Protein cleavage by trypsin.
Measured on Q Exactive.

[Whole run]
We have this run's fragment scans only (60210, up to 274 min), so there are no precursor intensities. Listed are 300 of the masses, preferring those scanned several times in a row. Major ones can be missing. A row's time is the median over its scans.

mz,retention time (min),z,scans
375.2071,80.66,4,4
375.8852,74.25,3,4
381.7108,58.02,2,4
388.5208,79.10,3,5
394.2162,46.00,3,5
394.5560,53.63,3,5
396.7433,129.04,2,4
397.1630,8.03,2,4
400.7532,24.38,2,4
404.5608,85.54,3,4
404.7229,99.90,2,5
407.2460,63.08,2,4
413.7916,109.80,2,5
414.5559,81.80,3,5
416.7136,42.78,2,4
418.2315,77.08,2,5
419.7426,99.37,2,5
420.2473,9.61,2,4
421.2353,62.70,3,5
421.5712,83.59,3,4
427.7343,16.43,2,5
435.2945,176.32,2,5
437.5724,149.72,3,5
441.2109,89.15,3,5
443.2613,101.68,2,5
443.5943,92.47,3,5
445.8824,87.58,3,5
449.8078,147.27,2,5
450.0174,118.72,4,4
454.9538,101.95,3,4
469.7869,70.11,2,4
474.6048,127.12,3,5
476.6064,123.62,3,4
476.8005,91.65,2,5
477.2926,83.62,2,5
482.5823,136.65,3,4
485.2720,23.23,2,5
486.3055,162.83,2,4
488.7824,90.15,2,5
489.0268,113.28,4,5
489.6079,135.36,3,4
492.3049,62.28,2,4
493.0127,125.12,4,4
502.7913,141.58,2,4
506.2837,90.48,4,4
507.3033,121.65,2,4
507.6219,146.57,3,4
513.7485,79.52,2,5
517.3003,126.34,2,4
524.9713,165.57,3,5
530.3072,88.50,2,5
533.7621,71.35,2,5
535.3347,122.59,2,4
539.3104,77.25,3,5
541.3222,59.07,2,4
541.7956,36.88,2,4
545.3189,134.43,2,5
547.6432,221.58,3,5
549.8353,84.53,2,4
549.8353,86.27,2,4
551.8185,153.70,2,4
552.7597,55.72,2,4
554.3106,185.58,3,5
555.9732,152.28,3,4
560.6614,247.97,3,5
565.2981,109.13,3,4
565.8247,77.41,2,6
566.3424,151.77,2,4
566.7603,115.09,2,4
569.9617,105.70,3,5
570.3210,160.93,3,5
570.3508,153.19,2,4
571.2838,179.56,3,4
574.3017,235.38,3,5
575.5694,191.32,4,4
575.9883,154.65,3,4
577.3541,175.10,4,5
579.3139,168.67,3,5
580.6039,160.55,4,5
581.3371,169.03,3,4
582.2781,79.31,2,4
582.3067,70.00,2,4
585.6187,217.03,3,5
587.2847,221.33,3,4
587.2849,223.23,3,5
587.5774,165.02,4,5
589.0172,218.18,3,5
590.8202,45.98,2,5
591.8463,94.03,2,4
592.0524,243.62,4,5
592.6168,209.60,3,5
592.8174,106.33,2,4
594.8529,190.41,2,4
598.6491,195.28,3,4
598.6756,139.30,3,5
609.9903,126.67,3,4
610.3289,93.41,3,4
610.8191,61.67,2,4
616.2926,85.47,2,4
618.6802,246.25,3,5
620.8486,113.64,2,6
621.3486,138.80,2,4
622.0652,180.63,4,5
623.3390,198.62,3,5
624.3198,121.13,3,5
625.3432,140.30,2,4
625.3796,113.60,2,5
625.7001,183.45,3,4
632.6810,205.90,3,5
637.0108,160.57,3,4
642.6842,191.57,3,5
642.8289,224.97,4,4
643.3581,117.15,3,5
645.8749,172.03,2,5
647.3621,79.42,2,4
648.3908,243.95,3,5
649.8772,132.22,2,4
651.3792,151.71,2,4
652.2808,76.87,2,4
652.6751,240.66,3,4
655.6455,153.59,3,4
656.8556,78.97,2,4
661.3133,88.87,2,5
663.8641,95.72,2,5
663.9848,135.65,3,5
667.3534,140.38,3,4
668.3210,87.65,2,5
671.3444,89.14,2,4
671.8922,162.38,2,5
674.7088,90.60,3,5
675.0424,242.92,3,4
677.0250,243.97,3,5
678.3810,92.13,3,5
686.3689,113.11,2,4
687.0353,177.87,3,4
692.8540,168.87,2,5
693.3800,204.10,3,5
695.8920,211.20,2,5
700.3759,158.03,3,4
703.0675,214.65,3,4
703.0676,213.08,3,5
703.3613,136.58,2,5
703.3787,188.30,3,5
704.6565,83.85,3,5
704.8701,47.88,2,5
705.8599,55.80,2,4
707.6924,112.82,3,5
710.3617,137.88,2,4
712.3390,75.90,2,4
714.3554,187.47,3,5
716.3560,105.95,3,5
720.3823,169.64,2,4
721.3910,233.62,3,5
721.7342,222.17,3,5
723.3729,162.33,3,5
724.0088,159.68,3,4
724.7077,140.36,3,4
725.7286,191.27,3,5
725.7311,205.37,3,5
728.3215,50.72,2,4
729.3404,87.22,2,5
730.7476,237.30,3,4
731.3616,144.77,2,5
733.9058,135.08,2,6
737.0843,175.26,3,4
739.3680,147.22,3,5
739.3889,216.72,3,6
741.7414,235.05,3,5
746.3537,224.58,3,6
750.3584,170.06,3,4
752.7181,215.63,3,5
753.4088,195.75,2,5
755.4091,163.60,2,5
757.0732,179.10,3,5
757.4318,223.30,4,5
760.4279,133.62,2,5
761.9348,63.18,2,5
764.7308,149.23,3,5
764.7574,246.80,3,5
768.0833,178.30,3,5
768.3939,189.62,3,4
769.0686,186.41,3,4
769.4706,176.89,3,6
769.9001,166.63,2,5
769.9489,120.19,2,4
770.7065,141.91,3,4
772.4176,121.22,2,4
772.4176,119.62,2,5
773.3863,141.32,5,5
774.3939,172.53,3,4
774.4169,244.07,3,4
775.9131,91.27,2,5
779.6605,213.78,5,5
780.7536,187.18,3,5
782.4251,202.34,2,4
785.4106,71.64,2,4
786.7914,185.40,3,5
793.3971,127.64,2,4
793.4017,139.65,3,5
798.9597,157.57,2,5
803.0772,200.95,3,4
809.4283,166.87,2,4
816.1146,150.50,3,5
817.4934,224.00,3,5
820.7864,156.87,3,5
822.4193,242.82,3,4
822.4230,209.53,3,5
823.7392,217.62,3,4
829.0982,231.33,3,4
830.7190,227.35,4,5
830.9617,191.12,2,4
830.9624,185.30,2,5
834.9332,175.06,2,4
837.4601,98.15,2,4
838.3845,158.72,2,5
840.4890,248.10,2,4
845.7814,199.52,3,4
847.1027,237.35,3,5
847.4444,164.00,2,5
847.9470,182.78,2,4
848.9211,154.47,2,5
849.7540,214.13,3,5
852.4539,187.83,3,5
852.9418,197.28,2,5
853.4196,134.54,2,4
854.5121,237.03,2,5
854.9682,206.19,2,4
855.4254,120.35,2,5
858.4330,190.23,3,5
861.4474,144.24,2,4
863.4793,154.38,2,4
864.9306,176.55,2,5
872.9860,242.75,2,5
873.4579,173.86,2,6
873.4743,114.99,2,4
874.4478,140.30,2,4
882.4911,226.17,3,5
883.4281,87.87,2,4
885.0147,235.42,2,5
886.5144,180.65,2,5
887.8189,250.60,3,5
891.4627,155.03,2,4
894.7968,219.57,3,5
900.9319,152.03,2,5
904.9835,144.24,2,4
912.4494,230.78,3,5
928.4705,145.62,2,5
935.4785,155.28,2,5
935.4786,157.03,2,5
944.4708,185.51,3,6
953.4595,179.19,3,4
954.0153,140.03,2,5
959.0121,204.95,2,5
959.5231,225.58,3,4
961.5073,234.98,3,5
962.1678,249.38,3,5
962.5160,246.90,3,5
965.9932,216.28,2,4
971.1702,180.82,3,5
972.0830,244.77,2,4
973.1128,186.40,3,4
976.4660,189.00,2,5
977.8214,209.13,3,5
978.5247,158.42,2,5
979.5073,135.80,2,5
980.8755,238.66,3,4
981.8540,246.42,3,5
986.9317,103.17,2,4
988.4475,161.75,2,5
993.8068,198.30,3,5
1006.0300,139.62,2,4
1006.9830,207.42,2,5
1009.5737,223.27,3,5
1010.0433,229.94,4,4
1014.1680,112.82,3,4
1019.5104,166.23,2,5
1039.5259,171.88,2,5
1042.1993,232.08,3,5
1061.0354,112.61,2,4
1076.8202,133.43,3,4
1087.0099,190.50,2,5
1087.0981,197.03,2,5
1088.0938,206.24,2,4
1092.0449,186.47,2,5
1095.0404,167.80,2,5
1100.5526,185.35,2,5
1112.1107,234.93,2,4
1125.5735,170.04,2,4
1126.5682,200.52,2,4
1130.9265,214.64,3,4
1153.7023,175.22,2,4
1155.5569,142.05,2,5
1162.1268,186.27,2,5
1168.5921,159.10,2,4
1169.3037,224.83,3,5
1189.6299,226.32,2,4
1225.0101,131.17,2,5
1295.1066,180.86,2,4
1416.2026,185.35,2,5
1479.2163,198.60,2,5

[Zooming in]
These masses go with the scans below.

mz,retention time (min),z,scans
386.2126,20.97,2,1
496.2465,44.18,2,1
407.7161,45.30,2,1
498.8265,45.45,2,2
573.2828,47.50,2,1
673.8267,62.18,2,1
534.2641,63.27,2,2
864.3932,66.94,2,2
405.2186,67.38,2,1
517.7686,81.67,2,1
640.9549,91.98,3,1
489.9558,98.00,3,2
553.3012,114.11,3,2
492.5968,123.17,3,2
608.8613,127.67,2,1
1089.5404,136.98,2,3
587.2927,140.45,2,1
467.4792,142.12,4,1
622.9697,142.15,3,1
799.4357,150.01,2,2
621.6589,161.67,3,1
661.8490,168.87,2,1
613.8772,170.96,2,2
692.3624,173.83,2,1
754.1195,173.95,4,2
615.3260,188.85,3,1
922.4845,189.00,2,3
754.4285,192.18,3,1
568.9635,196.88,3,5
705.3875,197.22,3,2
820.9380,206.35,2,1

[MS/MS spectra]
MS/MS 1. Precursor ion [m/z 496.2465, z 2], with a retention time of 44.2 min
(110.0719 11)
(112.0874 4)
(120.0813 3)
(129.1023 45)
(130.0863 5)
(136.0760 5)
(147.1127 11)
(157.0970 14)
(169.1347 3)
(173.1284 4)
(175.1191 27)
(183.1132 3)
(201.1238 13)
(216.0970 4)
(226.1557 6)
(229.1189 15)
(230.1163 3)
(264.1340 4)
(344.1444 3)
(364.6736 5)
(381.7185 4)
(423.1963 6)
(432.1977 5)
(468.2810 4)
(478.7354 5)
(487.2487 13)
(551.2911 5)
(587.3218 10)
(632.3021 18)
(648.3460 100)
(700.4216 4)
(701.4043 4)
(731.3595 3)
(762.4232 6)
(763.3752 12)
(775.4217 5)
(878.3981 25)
Proposed peptide: IDDPNYVR
Estimated probability: 99%
Marked peaks: 648.3460: y5, 175.1191: y1, 878.3981: y7, 229.1189: b2, 201.1238: a2, 763.3752: y6, 551.2911: y4, 136.0760: Imm-Y, 112.0874: Imm-R-NH3, 344.1444: b3

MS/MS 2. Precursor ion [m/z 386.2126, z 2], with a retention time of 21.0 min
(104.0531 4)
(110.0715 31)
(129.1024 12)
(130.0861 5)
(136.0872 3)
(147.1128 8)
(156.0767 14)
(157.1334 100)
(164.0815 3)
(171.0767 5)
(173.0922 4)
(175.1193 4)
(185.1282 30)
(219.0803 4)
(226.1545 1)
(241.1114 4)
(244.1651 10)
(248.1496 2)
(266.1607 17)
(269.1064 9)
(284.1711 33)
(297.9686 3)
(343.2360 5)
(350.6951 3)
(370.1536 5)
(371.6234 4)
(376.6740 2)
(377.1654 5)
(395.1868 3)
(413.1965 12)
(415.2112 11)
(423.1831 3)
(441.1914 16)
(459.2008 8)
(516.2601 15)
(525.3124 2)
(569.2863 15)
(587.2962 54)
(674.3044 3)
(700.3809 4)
Proposed peptide: ALATMHK
Estimated probability: 98%
Marked peaks: 157.1334: a2, 587.2962: y5, 284.1711: y2, 110.0715: Imm-H, 185.1282: b2, 266.1607: y2-H2O, 441.1914: int ATMH, 516.2601: y4, 569.2863: y5-H2O, 129.1024: y1-H2O, 415.2112: y3, 269.1064: int MH, 147.1128: y1, 370.1536: int TMH, 130.0861: y1-NH3, 241.1114: int MH-CO, 700.3809: y6, 104.0531: Imm-M, 173.0922: int AT, 350.6951: y6 2+

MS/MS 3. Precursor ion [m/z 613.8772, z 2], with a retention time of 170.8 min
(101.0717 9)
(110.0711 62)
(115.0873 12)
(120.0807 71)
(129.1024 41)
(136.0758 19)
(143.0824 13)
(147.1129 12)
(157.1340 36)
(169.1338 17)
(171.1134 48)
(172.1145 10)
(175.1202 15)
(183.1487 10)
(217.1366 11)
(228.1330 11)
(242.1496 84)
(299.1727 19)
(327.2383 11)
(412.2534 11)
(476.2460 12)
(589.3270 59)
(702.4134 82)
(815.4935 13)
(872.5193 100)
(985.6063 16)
Proposed peptide: LGALGLLLETAR
Estimated probability: 99%
Marked peaks: 872.5193: y8, 242.1496: b3, 702.4134: y6, 589.3270: y5, 171.1134: b2, 299.1727: int GALG, 985.6063: y9, 175.1202: y1, 815.4935: y7, 476.2460: y4, 412.2534: b5, 172.1145: b2 isotope

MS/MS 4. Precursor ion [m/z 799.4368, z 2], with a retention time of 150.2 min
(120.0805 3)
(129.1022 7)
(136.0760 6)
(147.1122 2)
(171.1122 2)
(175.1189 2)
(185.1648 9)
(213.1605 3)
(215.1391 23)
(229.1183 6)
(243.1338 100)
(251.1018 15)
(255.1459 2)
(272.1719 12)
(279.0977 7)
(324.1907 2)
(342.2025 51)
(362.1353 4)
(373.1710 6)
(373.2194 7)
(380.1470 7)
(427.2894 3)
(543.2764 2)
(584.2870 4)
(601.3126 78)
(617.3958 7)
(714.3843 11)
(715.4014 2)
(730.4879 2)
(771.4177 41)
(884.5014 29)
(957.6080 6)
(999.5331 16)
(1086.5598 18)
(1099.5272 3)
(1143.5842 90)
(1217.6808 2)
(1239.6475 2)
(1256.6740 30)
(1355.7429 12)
Proposed peptide: IEVIGSDLGLPMTPR
Estimated probability: 99%
Marked peaks: 243.1338: b2, 1143.5842: y11, 601.3126: y5, 342.2025: b3, 771.4177: y7, 1256.6740: y12, 884.5014: y8, 215.1391: a2, 1086.5598: y10, 999.5331: y9, 272.1719: y2, 1355.7429: y13, 185.1648: int VI-CO, 373.2194: y3, 229.1183: int EV, 373.1710: int IGSD, 584.2870: y5-NH3, 213.1605: int VI, 324.1907: b3-H2O, 1239.6475: y12-NH3, 255.1459: y2-NH3, 171.1122: int IG, 175.1189: y1

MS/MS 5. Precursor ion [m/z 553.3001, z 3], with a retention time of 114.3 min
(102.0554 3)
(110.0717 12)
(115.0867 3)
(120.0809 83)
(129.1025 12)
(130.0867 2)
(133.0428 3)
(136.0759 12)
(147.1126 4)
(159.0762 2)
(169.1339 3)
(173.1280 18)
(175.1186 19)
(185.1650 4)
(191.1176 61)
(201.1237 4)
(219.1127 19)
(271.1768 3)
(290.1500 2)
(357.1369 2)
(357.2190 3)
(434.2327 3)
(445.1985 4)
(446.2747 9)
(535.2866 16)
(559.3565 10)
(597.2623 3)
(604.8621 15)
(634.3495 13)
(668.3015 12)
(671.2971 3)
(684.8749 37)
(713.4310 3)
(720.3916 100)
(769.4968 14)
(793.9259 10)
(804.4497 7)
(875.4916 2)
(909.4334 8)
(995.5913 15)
Proposed peptide: AFAC(+57.02)GRPEPLLASLR
Estimated probability: 99%
Marked peaks: 720.3916: y13 2+, 120.0809: Imm-F, 191.1176: a2, 684.8749: y12 2+, 175.1186: y1, 219.1127: b2, 173.1280: int SL-CO, 604.8621: y11 2+, 995.5913: y9, 769.4968: y7, 793.9259: y14 2+, 559.3565: y5, 446.2747: y4, 445.1985: b8 2+, 201.1237: int SL, 271.1768: y2-NH3, 102.0554: Imm-E, 357.2190: y3-H2O, 133.0428: Imm-C(cam), 159.0762: int AS, 290.1500: b3

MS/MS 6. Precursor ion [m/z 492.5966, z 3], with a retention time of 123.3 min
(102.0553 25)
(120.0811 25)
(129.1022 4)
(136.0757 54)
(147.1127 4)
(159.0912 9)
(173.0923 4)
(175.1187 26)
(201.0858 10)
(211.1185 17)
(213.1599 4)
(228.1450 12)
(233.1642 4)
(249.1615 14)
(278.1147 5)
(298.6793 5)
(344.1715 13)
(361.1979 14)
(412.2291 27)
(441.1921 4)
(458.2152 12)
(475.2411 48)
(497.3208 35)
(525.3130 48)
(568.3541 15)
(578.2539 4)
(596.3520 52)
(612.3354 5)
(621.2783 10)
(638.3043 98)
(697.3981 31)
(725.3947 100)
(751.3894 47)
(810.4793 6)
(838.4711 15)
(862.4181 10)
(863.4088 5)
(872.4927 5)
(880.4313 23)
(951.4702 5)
Proposed peptide: ARPSIAELYNWR
Estimated probability: 99%
Marked peaks: 725.3947: b7, 638.3043: y4, 136.0757: Imm-Y, 596.3520: b6, 475.2411: y3, 525.3130: b5, 751.3894: y5, 497.3208: a5, 697.3981: a7, 412.2291: b4, 175.1187: y1, 102.0553: Imm-E, 880.4313: y6, 211.1185: b2-NH3, 568.3541: a6, 838.4711: b8, 361.1979: y2, 344.1715: y2-NH3, 458.2152: y3-NH3, 228.1450: b2, 862.4181: y6-H2O, 621.2783: y4-NH3, 201.0858: int AE, 159.0912: Imm-W, 810.4793: a8, 298.6793: b6 2+, 278.1147: int YN, 863.4088: y6-NH3, 951.4702: y7, 173.0923: int AE-CO

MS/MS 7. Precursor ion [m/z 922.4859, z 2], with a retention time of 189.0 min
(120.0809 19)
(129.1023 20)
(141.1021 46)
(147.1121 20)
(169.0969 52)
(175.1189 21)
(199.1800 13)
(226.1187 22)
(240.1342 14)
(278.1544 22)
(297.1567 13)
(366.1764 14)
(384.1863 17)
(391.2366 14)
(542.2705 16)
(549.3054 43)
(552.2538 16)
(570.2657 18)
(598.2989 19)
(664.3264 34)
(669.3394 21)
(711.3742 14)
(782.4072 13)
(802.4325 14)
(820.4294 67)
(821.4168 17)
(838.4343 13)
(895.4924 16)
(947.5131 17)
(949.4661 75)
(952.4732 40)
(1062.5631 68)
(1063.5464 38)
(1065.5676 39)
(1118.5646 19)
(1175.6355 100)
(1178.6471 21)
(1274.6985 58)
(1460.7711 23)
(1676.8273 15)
Proposed peptide: APAGSWVLIEGVDASIMK
Estimated probability: 99%
Marked peaks: 1175.6355: y11, 949.4661: y9, 1062.5631: y10, 820.4294: y8, 1274.6985: y12, 169.0969: b2, 141.1021: a2, 549.3054: y5, 1063.5464: b11-H2O, 664.3264: y6, 1460.7711: y13, 226.1187: int PAG, 278.1544: y2, 669.3394: b7, 129.1023: y1-H2O, 147.1121: y1, 598.2989: int PAGSWV, 570.2657: b6, 384.1863: b5, 542.2705: a6, 552.2538: b6-H2O, 895.4924: b9, 391.2366: y3, 240.1342: b3, 366.1764: b5-H2O, 297.1567: b4, 782.4072: b8, 838.4343: y16 2+

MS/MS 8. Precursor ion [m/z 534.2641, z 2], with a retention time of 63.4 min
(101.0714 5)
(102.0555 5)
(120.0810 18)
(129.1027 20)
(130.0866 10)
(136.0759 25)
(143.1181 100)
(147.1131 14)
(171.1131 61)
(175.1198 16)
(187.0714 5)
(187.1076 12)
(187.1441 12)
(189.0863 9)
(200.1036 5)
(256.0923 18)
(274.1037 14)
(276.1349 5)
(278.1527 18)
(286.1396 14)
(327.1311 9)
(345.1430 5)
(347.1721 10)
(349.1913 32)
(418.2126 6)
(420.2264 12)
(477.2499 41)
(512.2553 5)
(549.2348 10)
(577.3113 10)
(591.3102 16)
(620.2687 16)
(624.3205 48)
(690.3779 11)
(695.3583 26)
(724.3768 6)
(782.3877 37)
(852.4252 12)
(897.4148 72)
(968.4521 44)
Proposed peptide: VADSAFGAAMK
Estimated probability: 99%
Marked peaks: 143.1181: a2, 897.4148: y9, 171.1131: b2, 624.3205: y6, 968.4521: y10, 477.2499: y5, 782.3877: y8, 349.1913: y3, 695.3583: y7, 129.1027: y1-H2O, 120.0810: Imm-F, 278.1527: y2, 256.0923: int ADS-H2O, 286.1396: b3, 274.1037: int ADS, 147.1131: y1, 420.2264: y4, 347.1721: int AFGA, 130.0866: y1-NH3, 276.1349: int AFG, 187.0714: int AD, 200.1036: int GAA, 345.1430: int ADSA

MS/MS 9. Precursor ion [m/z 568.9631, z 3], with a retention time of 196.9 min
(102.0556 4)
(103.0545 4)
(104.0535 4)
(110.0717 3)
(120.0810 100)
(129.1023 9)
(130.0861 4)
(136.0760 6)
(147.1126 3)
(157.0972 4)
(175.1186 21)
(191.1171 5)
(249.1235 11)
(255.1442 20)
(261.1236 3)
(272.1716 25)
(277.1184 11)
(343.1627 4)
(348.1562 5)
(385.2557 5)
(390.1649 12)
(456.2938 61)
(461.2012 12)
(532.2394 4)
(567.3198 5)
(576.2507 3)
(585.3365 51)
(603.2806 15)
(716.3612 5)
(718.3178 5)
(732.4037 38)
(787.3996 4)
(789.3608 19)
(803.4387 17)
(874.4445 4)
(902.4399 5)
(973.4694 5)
Proposed peptide: WPYEAAALAFEAIPR
Estimated probability: 70%
Other contenders: WPYEAAAIAFEAIPR - 30%
The sequence fits with Ile and with Leu.
Marked peaks under the best match: 120.0810: Imm-F, 456.2938: y4, 585.3365: y5, 732.4037: y6, 272.1716: y2, 175.1186: y1, 255.1442: y2-NH3, 789.3608: b7, 803.4387: y7, 603.2806: int PYEAAA, 461.2012: int PYEA, 390.1649: int PYE, 277.1184: int FE, 249.1235: int FE-CO, 136.0760: Imm-Y, 973.4694: b9, 385.2557: y3, 348.1562: int AFE, 902.4399: b8, 567.3198: y5-H2O, 718.3178: b6, 874.4445: a8, 102.0556: Imm-E, 343.1627: int EAAA, 532.2394: int PYEAA, 576.2507: b4, 261.1236: int PY

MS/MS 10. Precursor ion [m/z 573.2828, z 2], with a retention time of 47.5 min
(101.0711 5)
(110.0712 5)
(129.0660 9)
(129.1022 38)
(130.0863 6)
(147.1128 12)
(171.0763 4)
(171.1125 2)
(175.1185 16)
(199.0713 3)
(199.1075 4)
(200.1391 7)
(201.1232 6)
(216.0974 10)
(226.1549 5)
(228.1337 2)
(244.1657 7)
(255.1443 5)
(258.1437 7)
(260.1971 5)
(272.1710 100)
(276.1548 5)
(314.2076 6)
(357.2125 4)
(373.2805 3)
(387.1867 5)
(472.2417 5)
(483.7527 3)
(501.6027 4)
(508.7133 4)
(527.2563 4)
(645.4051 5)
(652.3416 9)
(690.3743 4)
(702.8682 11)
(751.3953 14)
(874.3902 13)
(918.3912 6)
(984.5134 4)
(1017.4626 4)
Proposed peptide: KVEDWTDPR
Estimated probability: 99%
Marked peaks: 272.1710: y2, 175.1185: y1, 874.3902: b7, 918.3912: y7, 472.2417: b4, 255.1443: y2-NH3, 1017.4626: y8, 357.2125: b3

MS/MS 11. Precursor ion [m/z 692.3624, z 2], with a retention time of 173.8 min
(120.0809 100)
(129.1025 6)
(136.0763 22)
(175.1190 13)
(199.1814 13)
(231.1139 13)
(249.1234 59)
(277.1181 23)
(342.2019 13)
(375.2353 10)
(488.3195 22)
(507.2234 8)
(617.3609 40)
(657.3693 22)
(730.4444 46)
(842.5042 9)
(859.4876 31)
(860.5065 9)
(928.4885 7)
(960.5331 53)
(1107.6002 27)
Proposed peptide: EFFTEIELLSR
Estimated probability: 99%
Marked peaks: 120.0809: Imm-F, 249.1234: a2, 960.5331: y8, 730.4444: y6, 617.3609: y5, 859.4876: y7, 1107.6002: y9, 277.1181: b2, 488.3195: y4, 175.1190: y1, 375.2353: y3, 507.2234: b4-H2O

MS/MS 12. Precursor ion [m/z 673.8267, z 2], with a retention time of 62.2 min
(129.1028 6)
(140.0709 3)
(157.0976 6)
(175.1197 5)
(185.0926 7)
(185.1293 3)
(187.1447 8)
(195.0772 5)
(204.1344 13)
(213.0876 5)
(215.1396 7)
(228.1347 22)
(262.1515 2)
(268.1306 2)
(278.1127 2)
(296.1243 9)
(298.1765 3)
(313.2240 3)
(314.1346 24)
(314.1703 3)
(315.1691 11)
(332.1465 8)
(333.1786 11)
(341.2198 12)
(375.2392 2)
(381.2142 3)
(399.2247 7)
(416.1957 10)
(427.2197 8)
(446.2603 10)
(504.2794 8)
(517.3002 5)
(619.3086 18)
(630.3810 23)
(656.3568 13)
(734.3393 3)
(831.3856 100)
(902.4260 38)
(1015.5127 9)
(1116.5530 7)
Proposed peptide: ETTLAPDDEISR
Estimated probability: 99%
Marked peaks: 831.3856: y7, 902.4260: y8, 314.1346: b3-H2O, 619.3086: y5, 416.1957: y7 2+, 1015.5127: y9, 427.2197: b4-H2O, 504.2794: y4, 187.1447: int TL-CO, 332.1465: b3, 215.1396: int TL, 1116.5530: y10, 213.0876: b2-H2O, 175.1197: y1, 185.1293: int LA, 734.3393: y6, 262.1515: y2, 375.2392: y3

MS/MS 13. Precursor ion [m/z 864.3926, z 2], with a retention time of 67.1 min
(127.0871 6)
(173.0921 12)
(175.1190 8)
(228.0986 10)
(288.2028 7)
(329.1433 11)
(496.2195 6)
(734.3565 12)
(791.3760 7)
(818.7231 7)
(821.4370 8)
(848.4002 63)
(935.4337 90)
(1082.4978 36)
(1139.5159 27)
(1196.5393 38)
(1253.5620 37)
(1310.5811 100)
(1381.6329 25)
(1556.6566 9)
Proposed peptide: ASTAGGSGGFSGGGGSNMLR
Estimated probability: 90%
Marked peaks: 935.4337: y10, 848.4002: y9, 1196.5393: y13, 1082.4978: y11, 1139.5159: y12, 734.3565: y7, 173.0921: int TA, 175.1190: y1, 791.3760: y8, 288.2028: y2

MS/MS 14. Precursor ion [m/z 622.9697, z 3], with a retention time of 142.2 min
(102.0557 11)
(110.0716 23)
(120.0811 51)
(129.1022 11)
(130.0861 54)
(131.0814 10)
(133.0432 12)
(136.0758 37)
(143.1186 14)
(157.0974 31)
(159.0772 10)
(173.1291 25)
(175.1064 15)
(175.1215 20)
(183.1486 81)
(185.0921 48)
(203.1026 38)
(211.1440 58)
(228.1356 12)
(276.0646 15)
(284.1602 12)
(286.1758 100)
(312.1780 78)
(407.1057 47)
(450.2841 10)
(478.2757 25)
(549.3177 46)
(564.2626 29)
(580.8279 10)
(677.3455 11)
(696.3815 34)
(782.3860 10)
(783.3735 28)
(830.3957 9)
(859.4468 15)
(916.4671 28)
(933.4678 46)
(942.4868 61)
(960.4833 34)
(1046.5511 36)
Proposed peptide: TTVC(+57.02)DMIIQQLHDHR
Estimated probability: 99%
Marked peaks: 312.1780: y2, 185.0921: b2-H2O, 407.1057: int C(+57.02)DM, 933.4678: y7, 203.1026: b2, 1046.5511: y8, 564.2626: y4, 783.3735: y12 2+, 110.0716: Imm-H, 175.1215: y1, 175.1064: a2, 133.0432: Imm-C(cam), 284.1602: b3-H2O, 677.3455: y5

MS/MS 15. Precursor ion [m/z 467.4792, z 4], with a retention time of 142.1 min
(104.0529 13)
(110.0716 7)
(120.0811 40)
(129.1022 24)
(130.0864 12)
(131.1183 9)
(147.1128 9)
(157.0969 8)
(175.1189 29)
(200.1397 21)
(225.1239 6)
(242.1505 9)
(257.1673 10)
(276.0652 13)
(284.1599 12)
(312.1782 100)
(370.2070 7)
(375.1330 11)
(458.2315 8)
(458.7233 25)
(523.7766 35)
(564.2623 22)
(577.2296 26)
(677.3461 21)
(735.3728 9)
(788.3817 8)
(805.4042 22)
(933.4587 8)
Same neutral mass as scan 14, at another charge and at about the same time. Recurring here: scan 14's y1, y2, y4, y5 and y7.
Proposed peptide: TTVC(+57.02)DMIIQQLHDHR
Estimated probability: 99%
Marked peaks: 312.1782: y2, 523.7766: y8 2+, 175.1189: y1, 577.2296: b5, 458.7233: y7-NH3 2+, 564.2623: y4, 805.4042: y6, 677.3461: y5, 276.0652: int C(+57.02)D, 104.0529: Imm-M, 284.1599: b3-H2O, 375.1330: int VC(+57.02)D, 242.1505: int IQ, 933.4587: y7, 788.3817: y6-NH3, 458.2315: y7-H2O 2+, 370.2070: int IQQ, 110.0716: Imm-H

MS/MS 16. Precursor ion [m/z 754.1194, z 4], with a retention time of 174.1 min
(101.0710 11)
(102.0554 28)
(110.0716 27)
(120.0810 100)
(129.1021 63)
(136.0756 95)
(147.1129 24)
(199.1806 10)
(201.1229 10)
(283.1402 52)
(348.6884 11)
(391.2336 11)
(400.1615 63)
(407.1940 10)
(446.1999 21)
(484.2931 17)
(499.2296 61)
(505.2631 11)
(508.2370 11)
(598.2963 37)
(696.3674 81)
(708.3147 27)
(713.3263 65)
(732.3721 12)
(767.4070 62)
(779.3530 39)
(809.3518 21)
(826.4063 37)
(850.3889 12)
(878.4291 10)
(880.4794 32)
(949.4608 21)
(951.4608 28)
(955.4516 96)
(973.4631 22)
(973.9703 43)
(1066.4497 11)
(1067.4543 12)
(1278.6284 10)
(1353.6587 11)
Proposed peptide: DFHVVDIELPGQYFTD(+14.02)QEVAPDHTVK
Estimated probability: 50%
Other contenders: DFHVVDIELPGQYFTDQE(+14.02)VAPDHTVK - 30%; something unlisted - 20%
The peaks do not settle the modification site.
Marked peaks under the best match: 120.0810: Imm-F, 955.4516: b8, 136.0756: Imm-Y, 696.3674: y6, 713.3263: b6, 129.1021: y1-H2O, 400.1615: b3, 767.4070: y7, 499.2296: b4, 283.1402: int PGQ, 973.9703: y17 2+ isotope, 598.2963: b5, 826.4063: b7, 102.0554: Imm-E, 110.0716: Imm-H, 147.1129: y1, 973.4631: y17 2+, 446.1999: int PGQY, 484.2931: y4, 348.6884: y6 2+, 1353.6587: y12, 101.0710: Imm-Q, 201.1229: int TV

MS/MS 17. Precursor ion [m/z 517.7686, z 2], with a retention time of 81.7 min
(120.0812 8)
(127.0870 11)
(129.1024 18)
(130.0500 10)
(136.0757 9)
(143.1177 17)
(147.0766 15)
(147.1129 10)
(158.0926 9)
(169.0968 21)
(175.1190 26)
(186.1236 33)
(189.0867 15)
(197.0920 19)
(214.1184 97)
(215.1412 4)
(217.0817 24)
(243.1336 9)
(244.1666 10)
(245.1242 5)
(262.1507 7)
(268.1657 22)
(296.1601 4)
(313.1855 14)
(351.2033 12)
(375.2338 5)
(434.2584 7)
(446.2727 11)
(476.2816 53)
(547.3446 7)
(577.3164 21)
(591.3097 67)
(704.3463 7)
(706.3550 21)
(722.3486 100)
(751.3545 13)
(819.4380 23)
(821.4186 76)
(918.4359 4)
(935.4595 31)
Proposed peptide: VNVMDTLSR
Estimated probability: 99%
Marked peaks: 722.3486: y6, 214.1184: b2, 821.4186: y7, 591.3097: y5, 476.2816: y4, 186.1236: a2, 935.4595: y8, 175.1190: y1, 217.0817: int DT, 197.0920: b2-NH3, 189.0867: int DT-CO, 313.1855: b3, 158.0926: y1-NH3, 262.1507: y2, 245.1242: y2-NH3, 375.2338: y3, 918.4359: y8-NH3, 296.1601: y5 2+

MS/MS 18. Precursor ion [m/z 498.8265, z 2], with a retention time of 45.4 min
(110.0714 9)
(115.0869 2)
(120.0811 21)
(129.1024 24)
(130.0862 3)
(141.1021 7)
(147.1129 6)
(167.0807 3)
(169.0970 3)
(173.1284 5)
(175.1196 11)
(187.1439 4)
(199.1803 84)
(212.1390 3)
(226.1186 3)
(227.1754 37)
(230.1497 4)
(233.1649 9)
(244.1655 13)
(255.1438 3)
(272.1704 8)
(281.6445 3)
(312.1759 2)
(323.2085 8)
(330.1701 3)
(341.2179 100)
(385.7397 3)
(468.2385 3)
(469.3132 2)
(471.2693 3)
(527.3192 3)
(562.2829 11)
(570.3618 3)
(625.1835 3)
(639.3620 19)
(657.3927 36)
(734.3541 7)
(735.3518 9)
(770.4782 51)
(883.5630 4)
Proposed peptide: IIISTKPPK
Estimated probability: 75%
Other contenders: ILISTKPPK - 20%
The sequence fits with Ile and with Leu.
Marked peaks under the best match: 341.2179: y3, 199.1803: a2, 770.4782: y7, 227.1754: b2, 657.3927: y6, 129.1024: y1-H2O, 244.1655: y2, 323.2085: y3-H2O, 147.1129: y1, 230.1497: int TK, 883.5630: y8, 212.1390: int TK-H2O, 570.3618: y5, 385.7397: y7 2+, 130.0862: y1-NH3, 469.3132: y4

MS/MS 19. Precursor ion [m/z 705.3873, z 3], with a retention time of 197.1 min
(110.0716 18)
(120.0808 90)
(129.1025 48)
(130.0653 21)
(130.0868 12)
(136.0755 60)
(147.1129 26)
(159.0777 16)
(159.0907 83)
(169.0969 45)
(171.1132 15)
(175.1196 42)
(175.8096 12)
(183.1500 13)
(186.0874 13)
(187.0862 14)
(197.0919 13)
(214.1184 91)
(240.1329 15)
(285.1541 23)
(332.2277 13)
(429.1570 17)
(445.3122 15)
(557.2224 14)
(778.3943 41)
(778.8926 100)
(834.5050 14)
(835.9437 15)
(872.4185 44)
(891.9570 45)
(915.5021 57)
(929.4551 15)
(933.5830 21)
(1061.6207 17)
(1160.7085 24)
Proposed peptide: VNAPSEDQIVQVLEFIGKK
Estimated probability: 99%
Marked peaks: 214.1184: b2, 120.0808: Imm-F, 915.5021: y16 2+, 129.1025: y1-H2O, 147.1129: y1, 1160.7085: y10, 285.1541: b3, 933.5830: y8, 1061.6207: y9, 445.3122: y4, 834.5050: y7, 557.2224: int PSEDQ, 332.2277: y3, 197.0919: b2-NH3, 130.0868: y1-NH3

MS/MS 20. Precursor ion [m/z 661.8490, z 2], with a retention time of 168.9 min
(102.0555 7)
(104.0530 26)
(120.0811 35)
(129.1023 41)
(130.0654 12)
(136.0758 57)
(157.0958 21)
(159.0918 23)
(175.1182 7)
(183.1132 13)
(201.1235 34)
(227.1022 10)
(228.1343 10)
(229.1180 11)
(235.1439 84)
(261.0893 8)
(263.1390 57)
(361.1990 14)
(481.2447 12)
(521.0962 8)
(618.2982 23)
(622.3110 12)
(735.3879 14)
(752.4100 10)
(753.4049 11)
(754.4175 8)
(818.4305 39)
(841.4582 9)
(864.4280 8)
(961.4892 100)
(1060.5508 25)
Proposed peptide: YVVPELWNFR
Estimated probability: 99%
Marked peaks: 961.4892: y7, 235.1439: a2, 136.0758: Imm-Y, 263.1390: b2, 120.0811: Imm-F, 1060.5508: y8, 159.0918: Imm-W, 735.3879: y5, 481.2447: y7 2+, 622.3110: y4, 227.1022: int PE, 864.4280: y6, 175.1182: y1, 102.0555: Imm-E

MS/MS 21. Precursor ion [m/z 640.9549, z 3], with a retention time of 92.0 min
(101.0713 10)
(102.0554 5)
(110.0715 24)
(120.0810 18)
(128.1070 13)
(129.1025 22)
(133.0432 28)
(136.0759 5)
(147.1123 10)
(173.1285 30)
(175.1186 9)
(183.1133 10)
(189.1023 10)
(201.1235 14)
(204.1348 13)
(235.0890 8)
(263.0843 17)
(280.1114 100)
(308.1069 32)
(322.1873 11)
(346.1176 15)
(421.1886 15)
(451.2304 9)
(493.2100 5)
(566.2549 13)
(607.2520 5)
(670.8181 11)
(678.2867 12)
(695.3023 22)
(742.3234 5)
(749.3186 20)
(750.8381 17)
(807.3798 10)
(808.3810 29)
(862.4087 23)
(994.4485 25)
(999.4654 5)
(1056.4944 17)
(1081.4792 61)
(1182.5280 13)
Proposed peptide: C(+57.02)FLC(+57.02)GQVGHLAANC(+57.02)EGK
Estimated probability: 99%
Marked peaks: 280.1114: a2, 308.1069: b2, 133.0432: a1, 110.0715: Imm-H, 862.4087: y8, 129.1025: y1-H2O, 749.3186: y7, 120.0810: Imm-F, 750.8381: y14 2+, 1056.4944: y10, 421.1886: b3, 346.1176: int C(+57.02)GQ, 204.1348: y2, 678.2867: y6, 670.8181: y13 2+, 101.0713: Imm-Q, 147.1123: y1, 807.3798: y15 2+, 607.2520: y5, 742.3234: y14-NH3 2+, 102.0554: Imm-E, 999.4654: y9, 493.2100: y4
Probably mixed in: VTSGELEDEFR (2+), giving 175.1186: y1, 201.1235: b2, 322.1873: y2, 451.2304: y3, 566.2549: y4, 695.3023: y5, 808.3810: y6, 994.4485: y8, 1081.4792: y9, 1182.5280: y10

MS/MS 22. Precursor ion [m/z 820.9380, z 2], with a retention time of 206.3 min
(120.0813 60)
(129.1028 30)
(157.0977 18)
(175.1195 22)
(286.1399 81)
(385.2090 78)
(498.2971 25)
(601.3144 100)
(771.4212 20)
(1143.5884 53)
Compared with scan 4, this peptide measures about 43.00 Da heavier. Shared peaks include scan 4's y1, y5, y7 and y11. Shifted by that mass: that scan's b2 to 286.1399, b3 to 385.2090.
Proposed peptide: (+43.01)-IEVIGSDLGLPMTPR
Estimated probability: 90%
Marked peaks: 601.3144: y5, 286.1399: b2, 385.2090: b3, 1143.5884: y11, 129.1028: a1, 498.2971: b4, 175.1195: y1, 771.4212: y7, 157.0977: b1

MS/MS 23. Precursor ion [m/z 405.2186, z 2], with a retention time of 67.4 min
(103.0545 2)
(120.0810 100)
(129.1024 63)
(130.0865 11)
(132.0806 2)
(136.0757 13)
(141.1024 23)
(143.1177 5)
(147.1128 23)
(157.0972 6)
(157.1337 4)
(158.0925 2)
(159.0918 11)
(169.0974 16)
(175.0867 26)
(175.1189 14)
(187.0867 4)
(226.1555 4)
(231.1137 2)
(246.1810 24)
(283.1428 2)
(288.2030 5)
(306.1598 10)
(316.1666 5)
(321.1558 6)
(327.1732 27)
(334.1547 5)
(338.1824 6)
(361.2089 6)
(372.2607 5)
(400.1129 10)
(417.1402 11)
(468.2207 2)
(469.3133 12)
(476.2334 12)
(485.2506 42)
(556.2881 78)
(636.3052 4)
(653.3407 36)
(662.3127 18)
Proposed peptide: GVPAFYR
Estimated probability: 99%
Marked peaks: 120.0810: Imm-F, 556.2881: y4, 129.1024: a2, 485.2506: y3, 653.3407: y5, 327.1732: y5 2+, 141.1024: int PA-CO, 169.0974: int PA, 175.1189: y1, 136.0757: Imm-Y, 321.1558: y2-NH3, 338.1824: y2, 157.0972: b2, 316.1666: int PAF, 226.1555: a3, 158.0925: y1-NH3, 468.2207: y3-NH3

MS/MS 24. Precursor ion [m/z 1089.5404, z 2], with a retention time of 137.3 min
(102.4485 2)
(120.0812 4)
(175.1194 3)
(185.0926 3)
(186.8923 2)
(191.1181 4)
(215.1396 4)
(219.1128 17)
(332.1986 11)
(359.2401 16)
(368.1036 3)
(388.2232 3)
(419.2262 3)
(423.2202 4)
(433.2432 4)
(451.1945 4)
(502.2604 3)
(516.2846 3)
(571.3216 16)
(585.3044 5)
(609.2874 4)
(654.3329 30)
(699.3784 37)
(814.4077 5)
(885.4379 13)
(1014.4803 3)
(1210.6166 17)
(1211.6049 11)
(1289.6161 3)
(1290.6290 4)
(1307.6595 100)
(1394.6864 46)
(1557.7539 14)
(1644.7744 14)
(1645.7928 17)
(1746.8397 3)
Proposed peptide: AFLTTSYPPAIEADGAPDALR with an M+2 precursor
Estimated probability: 90%
Marked peaks: 699.3784: y7, 219.1128: b2, 359.2401: y3, 571.3216: y5, 885.4379: y9, 332.1986: b3, 814.4077: y8, 191.1181: a2, 433.2432: b4, 120.0812: Imm-F, 1014.4803: y10, 175.1194: y1, 516.2846: b5-H2O

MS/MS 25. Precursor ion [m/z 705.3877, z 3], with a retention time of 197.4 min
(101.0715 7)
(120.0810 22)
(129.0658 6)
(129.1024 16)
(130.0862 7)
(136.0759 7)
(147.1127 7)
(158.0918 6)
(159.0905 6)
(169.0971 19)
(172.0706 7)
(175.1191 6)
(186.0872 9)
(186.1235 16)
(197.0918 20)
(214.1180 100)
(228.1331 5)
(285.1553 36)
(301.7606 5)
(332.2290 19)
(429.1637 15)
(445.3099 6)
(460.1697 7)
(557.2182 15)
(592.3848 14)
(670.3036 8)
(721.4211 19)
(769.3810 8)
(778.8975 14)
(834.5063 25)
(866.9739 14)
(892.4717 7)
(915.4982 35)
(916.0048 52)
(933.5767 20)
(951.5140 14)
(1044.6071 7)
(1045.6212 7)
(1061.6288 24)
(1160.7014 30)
Same precursor as scan 19 and at about the same time. The peaks in common include that scan's y1, y3, y4, y7, y8, y9, y10 and y16 2+.
Proposed peptide: VNAPSEDQIVQVLEFIGKK
Estimated probability: 99%
Marked peaks: 214.1180: b2, 916.0048: y16 2+ isotope, 285.1553: b3, 915.4982: y16 2+, 1160.7014: y10, 834.5063: y7, 1061.6288: y9, 120.0810: Imm-F, 933.5767: y8, 197.0918: b2-NH3, 169.0971: int AP, 721.4211: y6, 332.2290: y3, 129.1024: y1-H2O, 186.1235: a2, 429.1637: int PSED, 557.2182: int PSEDQ, 866.9739: y15 2+, 592.3848: y5, 186.0872: int NA, 670.3036: int PSEDQI, 147.1127: y1, 101.0715: Imm-Q, 1044.6071: y9-NH3, 130.0862: y1-NH3, 460.1697: int SEDQ, 158.0918: int NA-CO, 445.3099: y4, 228.1331: int VQ

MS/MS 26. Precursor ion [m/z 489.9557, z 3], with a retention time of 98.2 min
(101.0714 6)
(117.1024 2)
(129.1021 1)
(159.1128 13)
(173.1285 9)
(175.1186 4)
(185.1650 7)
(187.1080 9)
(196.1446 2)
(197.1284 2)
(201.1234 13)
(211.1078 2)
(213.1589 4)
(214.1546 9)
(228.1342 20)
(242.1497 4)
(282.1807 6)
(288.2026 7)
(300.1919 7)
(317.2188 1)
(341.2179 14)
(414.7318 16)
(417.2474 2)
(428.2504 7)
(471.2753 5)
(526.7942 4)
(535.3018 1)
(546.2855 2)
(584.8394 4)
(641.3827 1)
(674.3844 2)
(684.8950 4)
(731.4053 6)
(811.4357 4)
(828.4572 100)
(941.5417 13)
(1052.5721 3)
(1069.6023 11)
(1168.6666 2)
Proposed peptide: VSLVQIPGKEELR
Estimated probability: 99%
Marked peaks: 828.4572: y7, 228.1342: int VQ, 414.7318: y7 2+, 341.2179: int LVQ, 941.5417: y8, 159.1128: a2, 201.1234: int SL, 1069.6023: y9, 173.1285: int SL-CO, 214.1546: int QI-CO, 187.1080: b2, 428.2504: int SLVQ, 288.2026: y2, 300.1919: b3, 185.1650: int LV-CO, 731.4053: y6, 282.1807: b3-H2O, 101.0714: Imm-Q, 471.2753: y8 2+, 213.1589: int LV, 584.8394: y10 2+, 175.1186: y1, 684.8950: y12 2+, 526.7942: y9-NH3 2+, 242.1497: int QI, 811.4357: y7-NH3, 1052.5721: y9-NH3, 1168.6666: y10, 546.2855: y4, 417.2474: y3, 674.3844: y5, 535.3018: y9 2+, 641.3827: y11 2+

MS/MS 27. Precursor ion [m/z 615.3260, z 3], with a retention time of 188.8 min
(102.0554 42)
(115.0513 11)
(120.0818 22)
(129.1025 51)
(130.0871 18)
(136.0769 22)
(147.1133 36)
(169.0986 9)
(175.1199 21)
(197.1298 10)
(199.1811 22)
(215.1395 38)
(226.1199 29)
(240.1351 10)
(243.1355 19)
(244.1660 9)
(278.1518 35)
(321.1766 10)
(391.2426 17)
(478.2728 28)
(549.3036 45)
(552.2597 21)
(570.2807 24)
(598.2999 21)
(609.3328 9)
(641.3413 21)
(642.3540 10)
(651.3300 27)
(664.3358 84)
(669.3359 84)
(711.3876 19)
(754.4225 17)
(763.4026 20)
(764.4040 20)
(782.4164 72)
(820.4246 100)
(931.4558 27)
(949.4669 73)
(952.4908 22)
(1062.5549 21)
Same neutral mass as scan 7, at another charge and at about the same time. Recurring here: scan 7's y1, y2, y3, y5, y6, y8, y9 and y10.
Proposed peptide: APAGSWVLIEGVDASIMK
Estimated probability: 99%
Marked peaks: 820.4246: y8, 664.3358: y6, 669.3359: b7, 949.4669: y9, 782.4164: b8, 129.1025: y1-H2O, 549.3036: y5, 102.0554: Imm-E, 215.1395: int IE-CO, 147.1133: y1, 278.1518: y2, 226.1199: int PAG, 478.2728: y4, 651.3300: b7-H2O, 931.4558: y9-H2O, 552.2597: b6-H2O, 598.2999: int PAGSWV, 641.3413: a7, 1062.5549: y10, 764.4040: b8-H2O, 763.4026: y7, 243.1355: int IE, 130.0871: y1-NH3, 391.2426: y3, 754.4225: a8, 240.1351: b3, 169.0986: b2

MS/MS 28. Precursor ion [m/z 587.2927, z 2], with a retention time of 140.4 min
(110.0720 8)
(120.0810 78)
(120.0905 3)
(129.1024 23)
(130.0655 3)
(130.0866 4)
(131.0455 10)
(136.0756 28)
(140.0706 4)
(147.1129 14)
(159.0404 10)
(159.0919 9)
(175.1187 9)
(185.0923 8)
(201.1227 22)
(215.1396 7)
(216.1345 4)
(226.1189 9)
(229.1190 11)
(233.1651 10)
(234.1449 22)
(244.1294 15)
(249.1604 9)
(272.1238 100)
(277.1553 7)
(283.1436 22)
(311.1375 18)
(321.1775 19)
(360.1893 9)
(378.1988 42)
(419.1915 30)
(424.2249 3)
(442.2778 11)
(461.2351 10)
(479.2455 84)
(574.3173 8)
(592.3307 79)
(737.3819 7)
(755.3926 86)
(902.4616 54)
Proposed peptide: (+43.01)-DIFYITGSSK
Estimated probability: 90%
Marked peaks: 272.1238: b2, 755.3926: y7, 479.2455: y5, 592.3307: y6, 120.0810: Imm-F, 902.4616: y8, 378.1988: y4, 419.1915: b3, 136.0756: Imm-Y, 129.1024: y1-H2O, 234.1449: y2, 283.1436: int FY-CO, 321.1775: y3, 311.1375: int FY, 244.1294: a2, 147.1129: y1, 131.0455: a1, 159.0404: b1, 461.2351: y5-H2O, 360.1893: y4-H2O, 249.1604: int YI-CO, 574.3173: y6-H2O, 737.3819: y7-H2O, 215.1396: int IT, 277.1553: int YI, 130.0866: y1-NH3, 216.1345: y2-H2O, 424.2249: int IFY

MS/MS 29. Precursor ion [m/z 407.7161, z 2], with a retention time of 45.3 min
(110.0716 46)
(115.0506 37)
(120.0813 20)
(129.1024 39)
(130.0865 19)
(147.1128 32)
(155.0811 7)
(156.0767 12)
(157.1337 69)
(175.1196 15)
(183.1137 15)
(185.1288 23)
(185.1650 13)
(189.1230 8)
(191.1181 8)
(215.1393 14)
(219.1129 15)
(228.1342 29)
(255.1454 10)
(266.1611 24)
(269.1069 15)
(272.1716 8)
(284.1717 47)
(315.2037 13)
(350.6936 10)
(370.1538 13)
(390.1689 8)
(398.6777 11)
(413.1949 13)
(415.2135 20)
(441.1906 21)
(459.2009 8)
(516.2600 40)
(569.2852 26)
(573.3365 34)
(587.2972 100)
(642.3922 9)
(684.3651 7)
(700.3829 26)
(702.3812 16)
Compared with scan 2, the neutral mass is about 43.01 Da heavier. Shared peaks include that scan's y1, y2, y3, y4, y5, y6 and y6 2+. Shifted by that mass: that scan's b2 to 228.1342.
Proposed peptide: (+43.01)-ALATMHK
Estimated probability: 90%
Marked peaks: 587.2972: y5, 157.1337: int LA-CO, 284.1717: y2, 110.0716: Imm-H, 516.2600: y4, 129.1024: y1-H2O, 115.0506: b1, 147.1128: y1, 228.1342: b2, 569.2852: y5-H2O, 700.3829: y6, 266.1611: y2-H2O, 185.1288: int LA, 441.1906: int ATMH, 415.2135: y3, 130.0865: y1-NH3, 269.1069: int MH, 370.1538: int TMH, 350.6936: y6 2+

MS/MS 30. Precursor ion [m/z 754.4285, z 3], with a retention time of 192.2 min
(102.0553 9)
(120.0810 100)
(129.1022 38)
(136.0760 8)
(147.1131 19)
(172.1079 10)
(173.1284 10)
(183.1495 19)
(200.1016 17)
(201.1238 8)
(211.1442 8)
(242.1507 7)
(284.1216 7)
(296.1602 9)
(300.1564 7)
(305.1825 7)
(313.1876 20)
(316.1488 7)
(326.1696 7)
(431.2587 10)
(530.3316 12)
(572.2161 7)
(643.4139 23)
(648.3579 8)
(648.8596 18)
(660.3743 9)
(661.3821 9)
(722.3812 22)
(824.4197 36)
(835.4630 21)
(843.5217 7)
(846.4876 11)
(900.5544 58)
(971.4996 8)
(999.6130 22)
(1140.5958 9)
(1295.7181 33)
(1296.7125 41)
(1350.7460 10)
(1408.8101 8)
Proposed peptide: QALQEAVILPVKFPQFFTGK
Estimated probability: 90%
Marked peaks: 120.0810: Imm-F, 1296.7125: y11 isotope, 129.1022: y1-H2O, 824.4197: y7, 1295.7181: y11, 722.3812: b7-H2O, 835.4630: b8-H2O, 313.1876: b3, 147.1131: y1, 183.1495: int LP-CO, 200.1016: b2, 846.4876: y15 2+, 172.1079: a2, 296.1602: b3-NH3, 102.0553: Imm-E, 648.3579: y11 2+, 211.1442: int LP, 971.4996: y8, 1408.8101: y12, 242.1507: int LQ, 300.1564: int EAV, 305.1825: y3

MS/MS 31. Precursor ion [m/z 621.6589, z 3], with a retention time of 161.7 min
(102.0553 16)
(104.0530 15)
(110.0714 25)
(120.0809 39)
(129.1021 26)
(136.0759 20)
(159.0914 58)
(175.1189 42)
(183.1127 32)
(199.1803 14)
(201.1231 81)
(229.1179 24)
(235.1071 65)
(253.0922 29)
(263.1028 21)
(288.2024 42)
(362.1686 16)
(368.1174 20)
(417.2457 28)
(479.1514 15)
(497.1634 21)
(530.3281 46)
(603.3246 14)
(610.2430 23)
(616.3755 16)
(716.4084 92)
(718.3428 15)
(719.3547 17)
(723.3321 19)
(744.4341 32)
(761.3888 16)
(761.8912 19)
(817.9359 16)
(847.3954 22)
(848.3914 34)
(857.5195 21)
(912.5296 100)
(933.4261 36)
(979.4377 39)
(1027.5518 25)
Proposed peptide: EIVLEDHDPVWLELR
Estimated probability: 95%
Marked peaks: 912.5296: y7, 716.4084: y5, 159.0914: Imm-W, 530.3281: y4, 175.1189: y1, 288.2024: y2, 933.4261: b8-H2O, 253.0922: int DH, 417.2457: y3, 1027.5518: y8, 110.0714: Imm-H, 497.1634: int EDHD, 368.1174: int DHD, 761.8912: y12 2+ isotope, 102.0553: a1, 761.3888: y12 2+

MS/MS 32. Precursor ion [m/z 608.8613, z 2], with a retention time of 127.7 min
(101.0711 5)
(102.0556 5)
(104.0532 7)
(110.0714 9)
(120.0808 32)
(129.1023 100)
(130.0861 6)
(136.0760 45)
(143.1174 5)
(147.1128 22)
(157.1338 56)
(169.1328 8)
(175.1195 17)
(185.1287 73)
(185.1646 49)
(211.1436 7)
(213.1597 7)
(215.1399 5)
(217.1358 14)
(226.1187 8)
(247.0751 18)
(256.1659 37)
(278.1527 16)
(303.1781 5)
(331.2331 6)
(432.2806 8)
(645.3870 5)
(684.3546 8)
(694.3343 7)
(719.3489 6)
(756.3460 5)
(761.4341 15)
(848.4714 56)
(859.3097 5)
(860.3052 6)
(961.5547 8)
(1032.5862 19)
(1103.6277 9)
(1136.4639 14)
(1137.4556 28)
Proposed peptide: IAAISSLETLAK
Estimated probability: 99%
Marked peaks: 129.1023: y1-H2O, 185.1287: b2, 848.4714: y8, 157.1338: a2, 256.1659: b3, 147.1128: y1, 1032.5862: y10, 761.4341: y7, 1103.6277: y11, 961.5547: y9, 432.2806: y4, 331.2331: y3, 130.0861: y1-NH3, 102.0556: Imm-E, 215.1399: int TL

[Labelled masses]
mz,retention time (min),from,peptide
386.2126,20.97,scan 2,ALATMHK
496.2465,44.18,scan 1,IDDPNYVR
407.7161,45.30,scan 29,(+43.01)-ALATMHK
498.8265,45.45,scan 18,IIISTKPPK (I or L uncertain)
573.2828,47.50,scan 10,KVEDWTDPR
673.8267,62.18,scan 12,ETTLAPDDEISR
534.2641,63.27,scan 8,VADSAFGAAMK
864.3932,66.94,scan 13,ASTAGGSGGFSGGGGSNMLR
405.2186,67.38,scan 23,GVPAFYR
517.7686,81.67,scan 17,VNVMDTLSR
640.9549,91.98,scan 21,C(+57.02)FLC(+57.02)GQVGHLAANC(+57.02)EGK
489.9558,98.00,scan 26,VSLVQIPGKEELR
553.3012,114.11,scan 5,AFAC(+57.02)GRPEPLLASLR
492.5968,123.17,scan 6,ARPSIAELYNWR
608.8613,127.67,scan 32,IAAISSLETLAK
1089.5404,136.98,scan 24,AFLTTSYPPAIEADGAPDALR with an M+2 precursor
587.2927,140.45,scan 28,(+43.01)-DIFYITGSSK
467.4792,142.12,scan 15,TTVC(+57.02)DMIIQQLHDHR
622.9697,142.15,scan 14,TTVC(+57.02)DMIIQQLHDHR
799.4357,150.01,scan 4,IEVIGSDLGLPMTPR
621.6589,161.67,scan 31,EIVLEDHDPVWLELR
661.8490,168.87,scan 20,YVVPELWNFR
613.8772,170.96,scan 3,LGALGLLLETAR
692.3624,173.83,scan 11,EFFTEIELLSR
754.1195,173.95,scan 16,DFHVVDIELPGQYFTD(+14.02)QEVAPDHTVK (only a guess)
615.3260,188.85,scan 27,APAGSWVLIEGVDASIMK
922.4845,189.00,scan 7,APAGSWVLIEGVDASIMK
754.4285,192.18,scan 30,QALQEAVILPVKFPQFFTGK
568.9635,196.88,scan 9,WPYEAAALAFEAIPR (I or L uncertain)
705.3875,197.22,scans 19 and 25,VNAPSEDQIVQVLEFIGKK
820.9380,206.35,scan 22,(+43.01)-IEVIGSDLGLPMTPR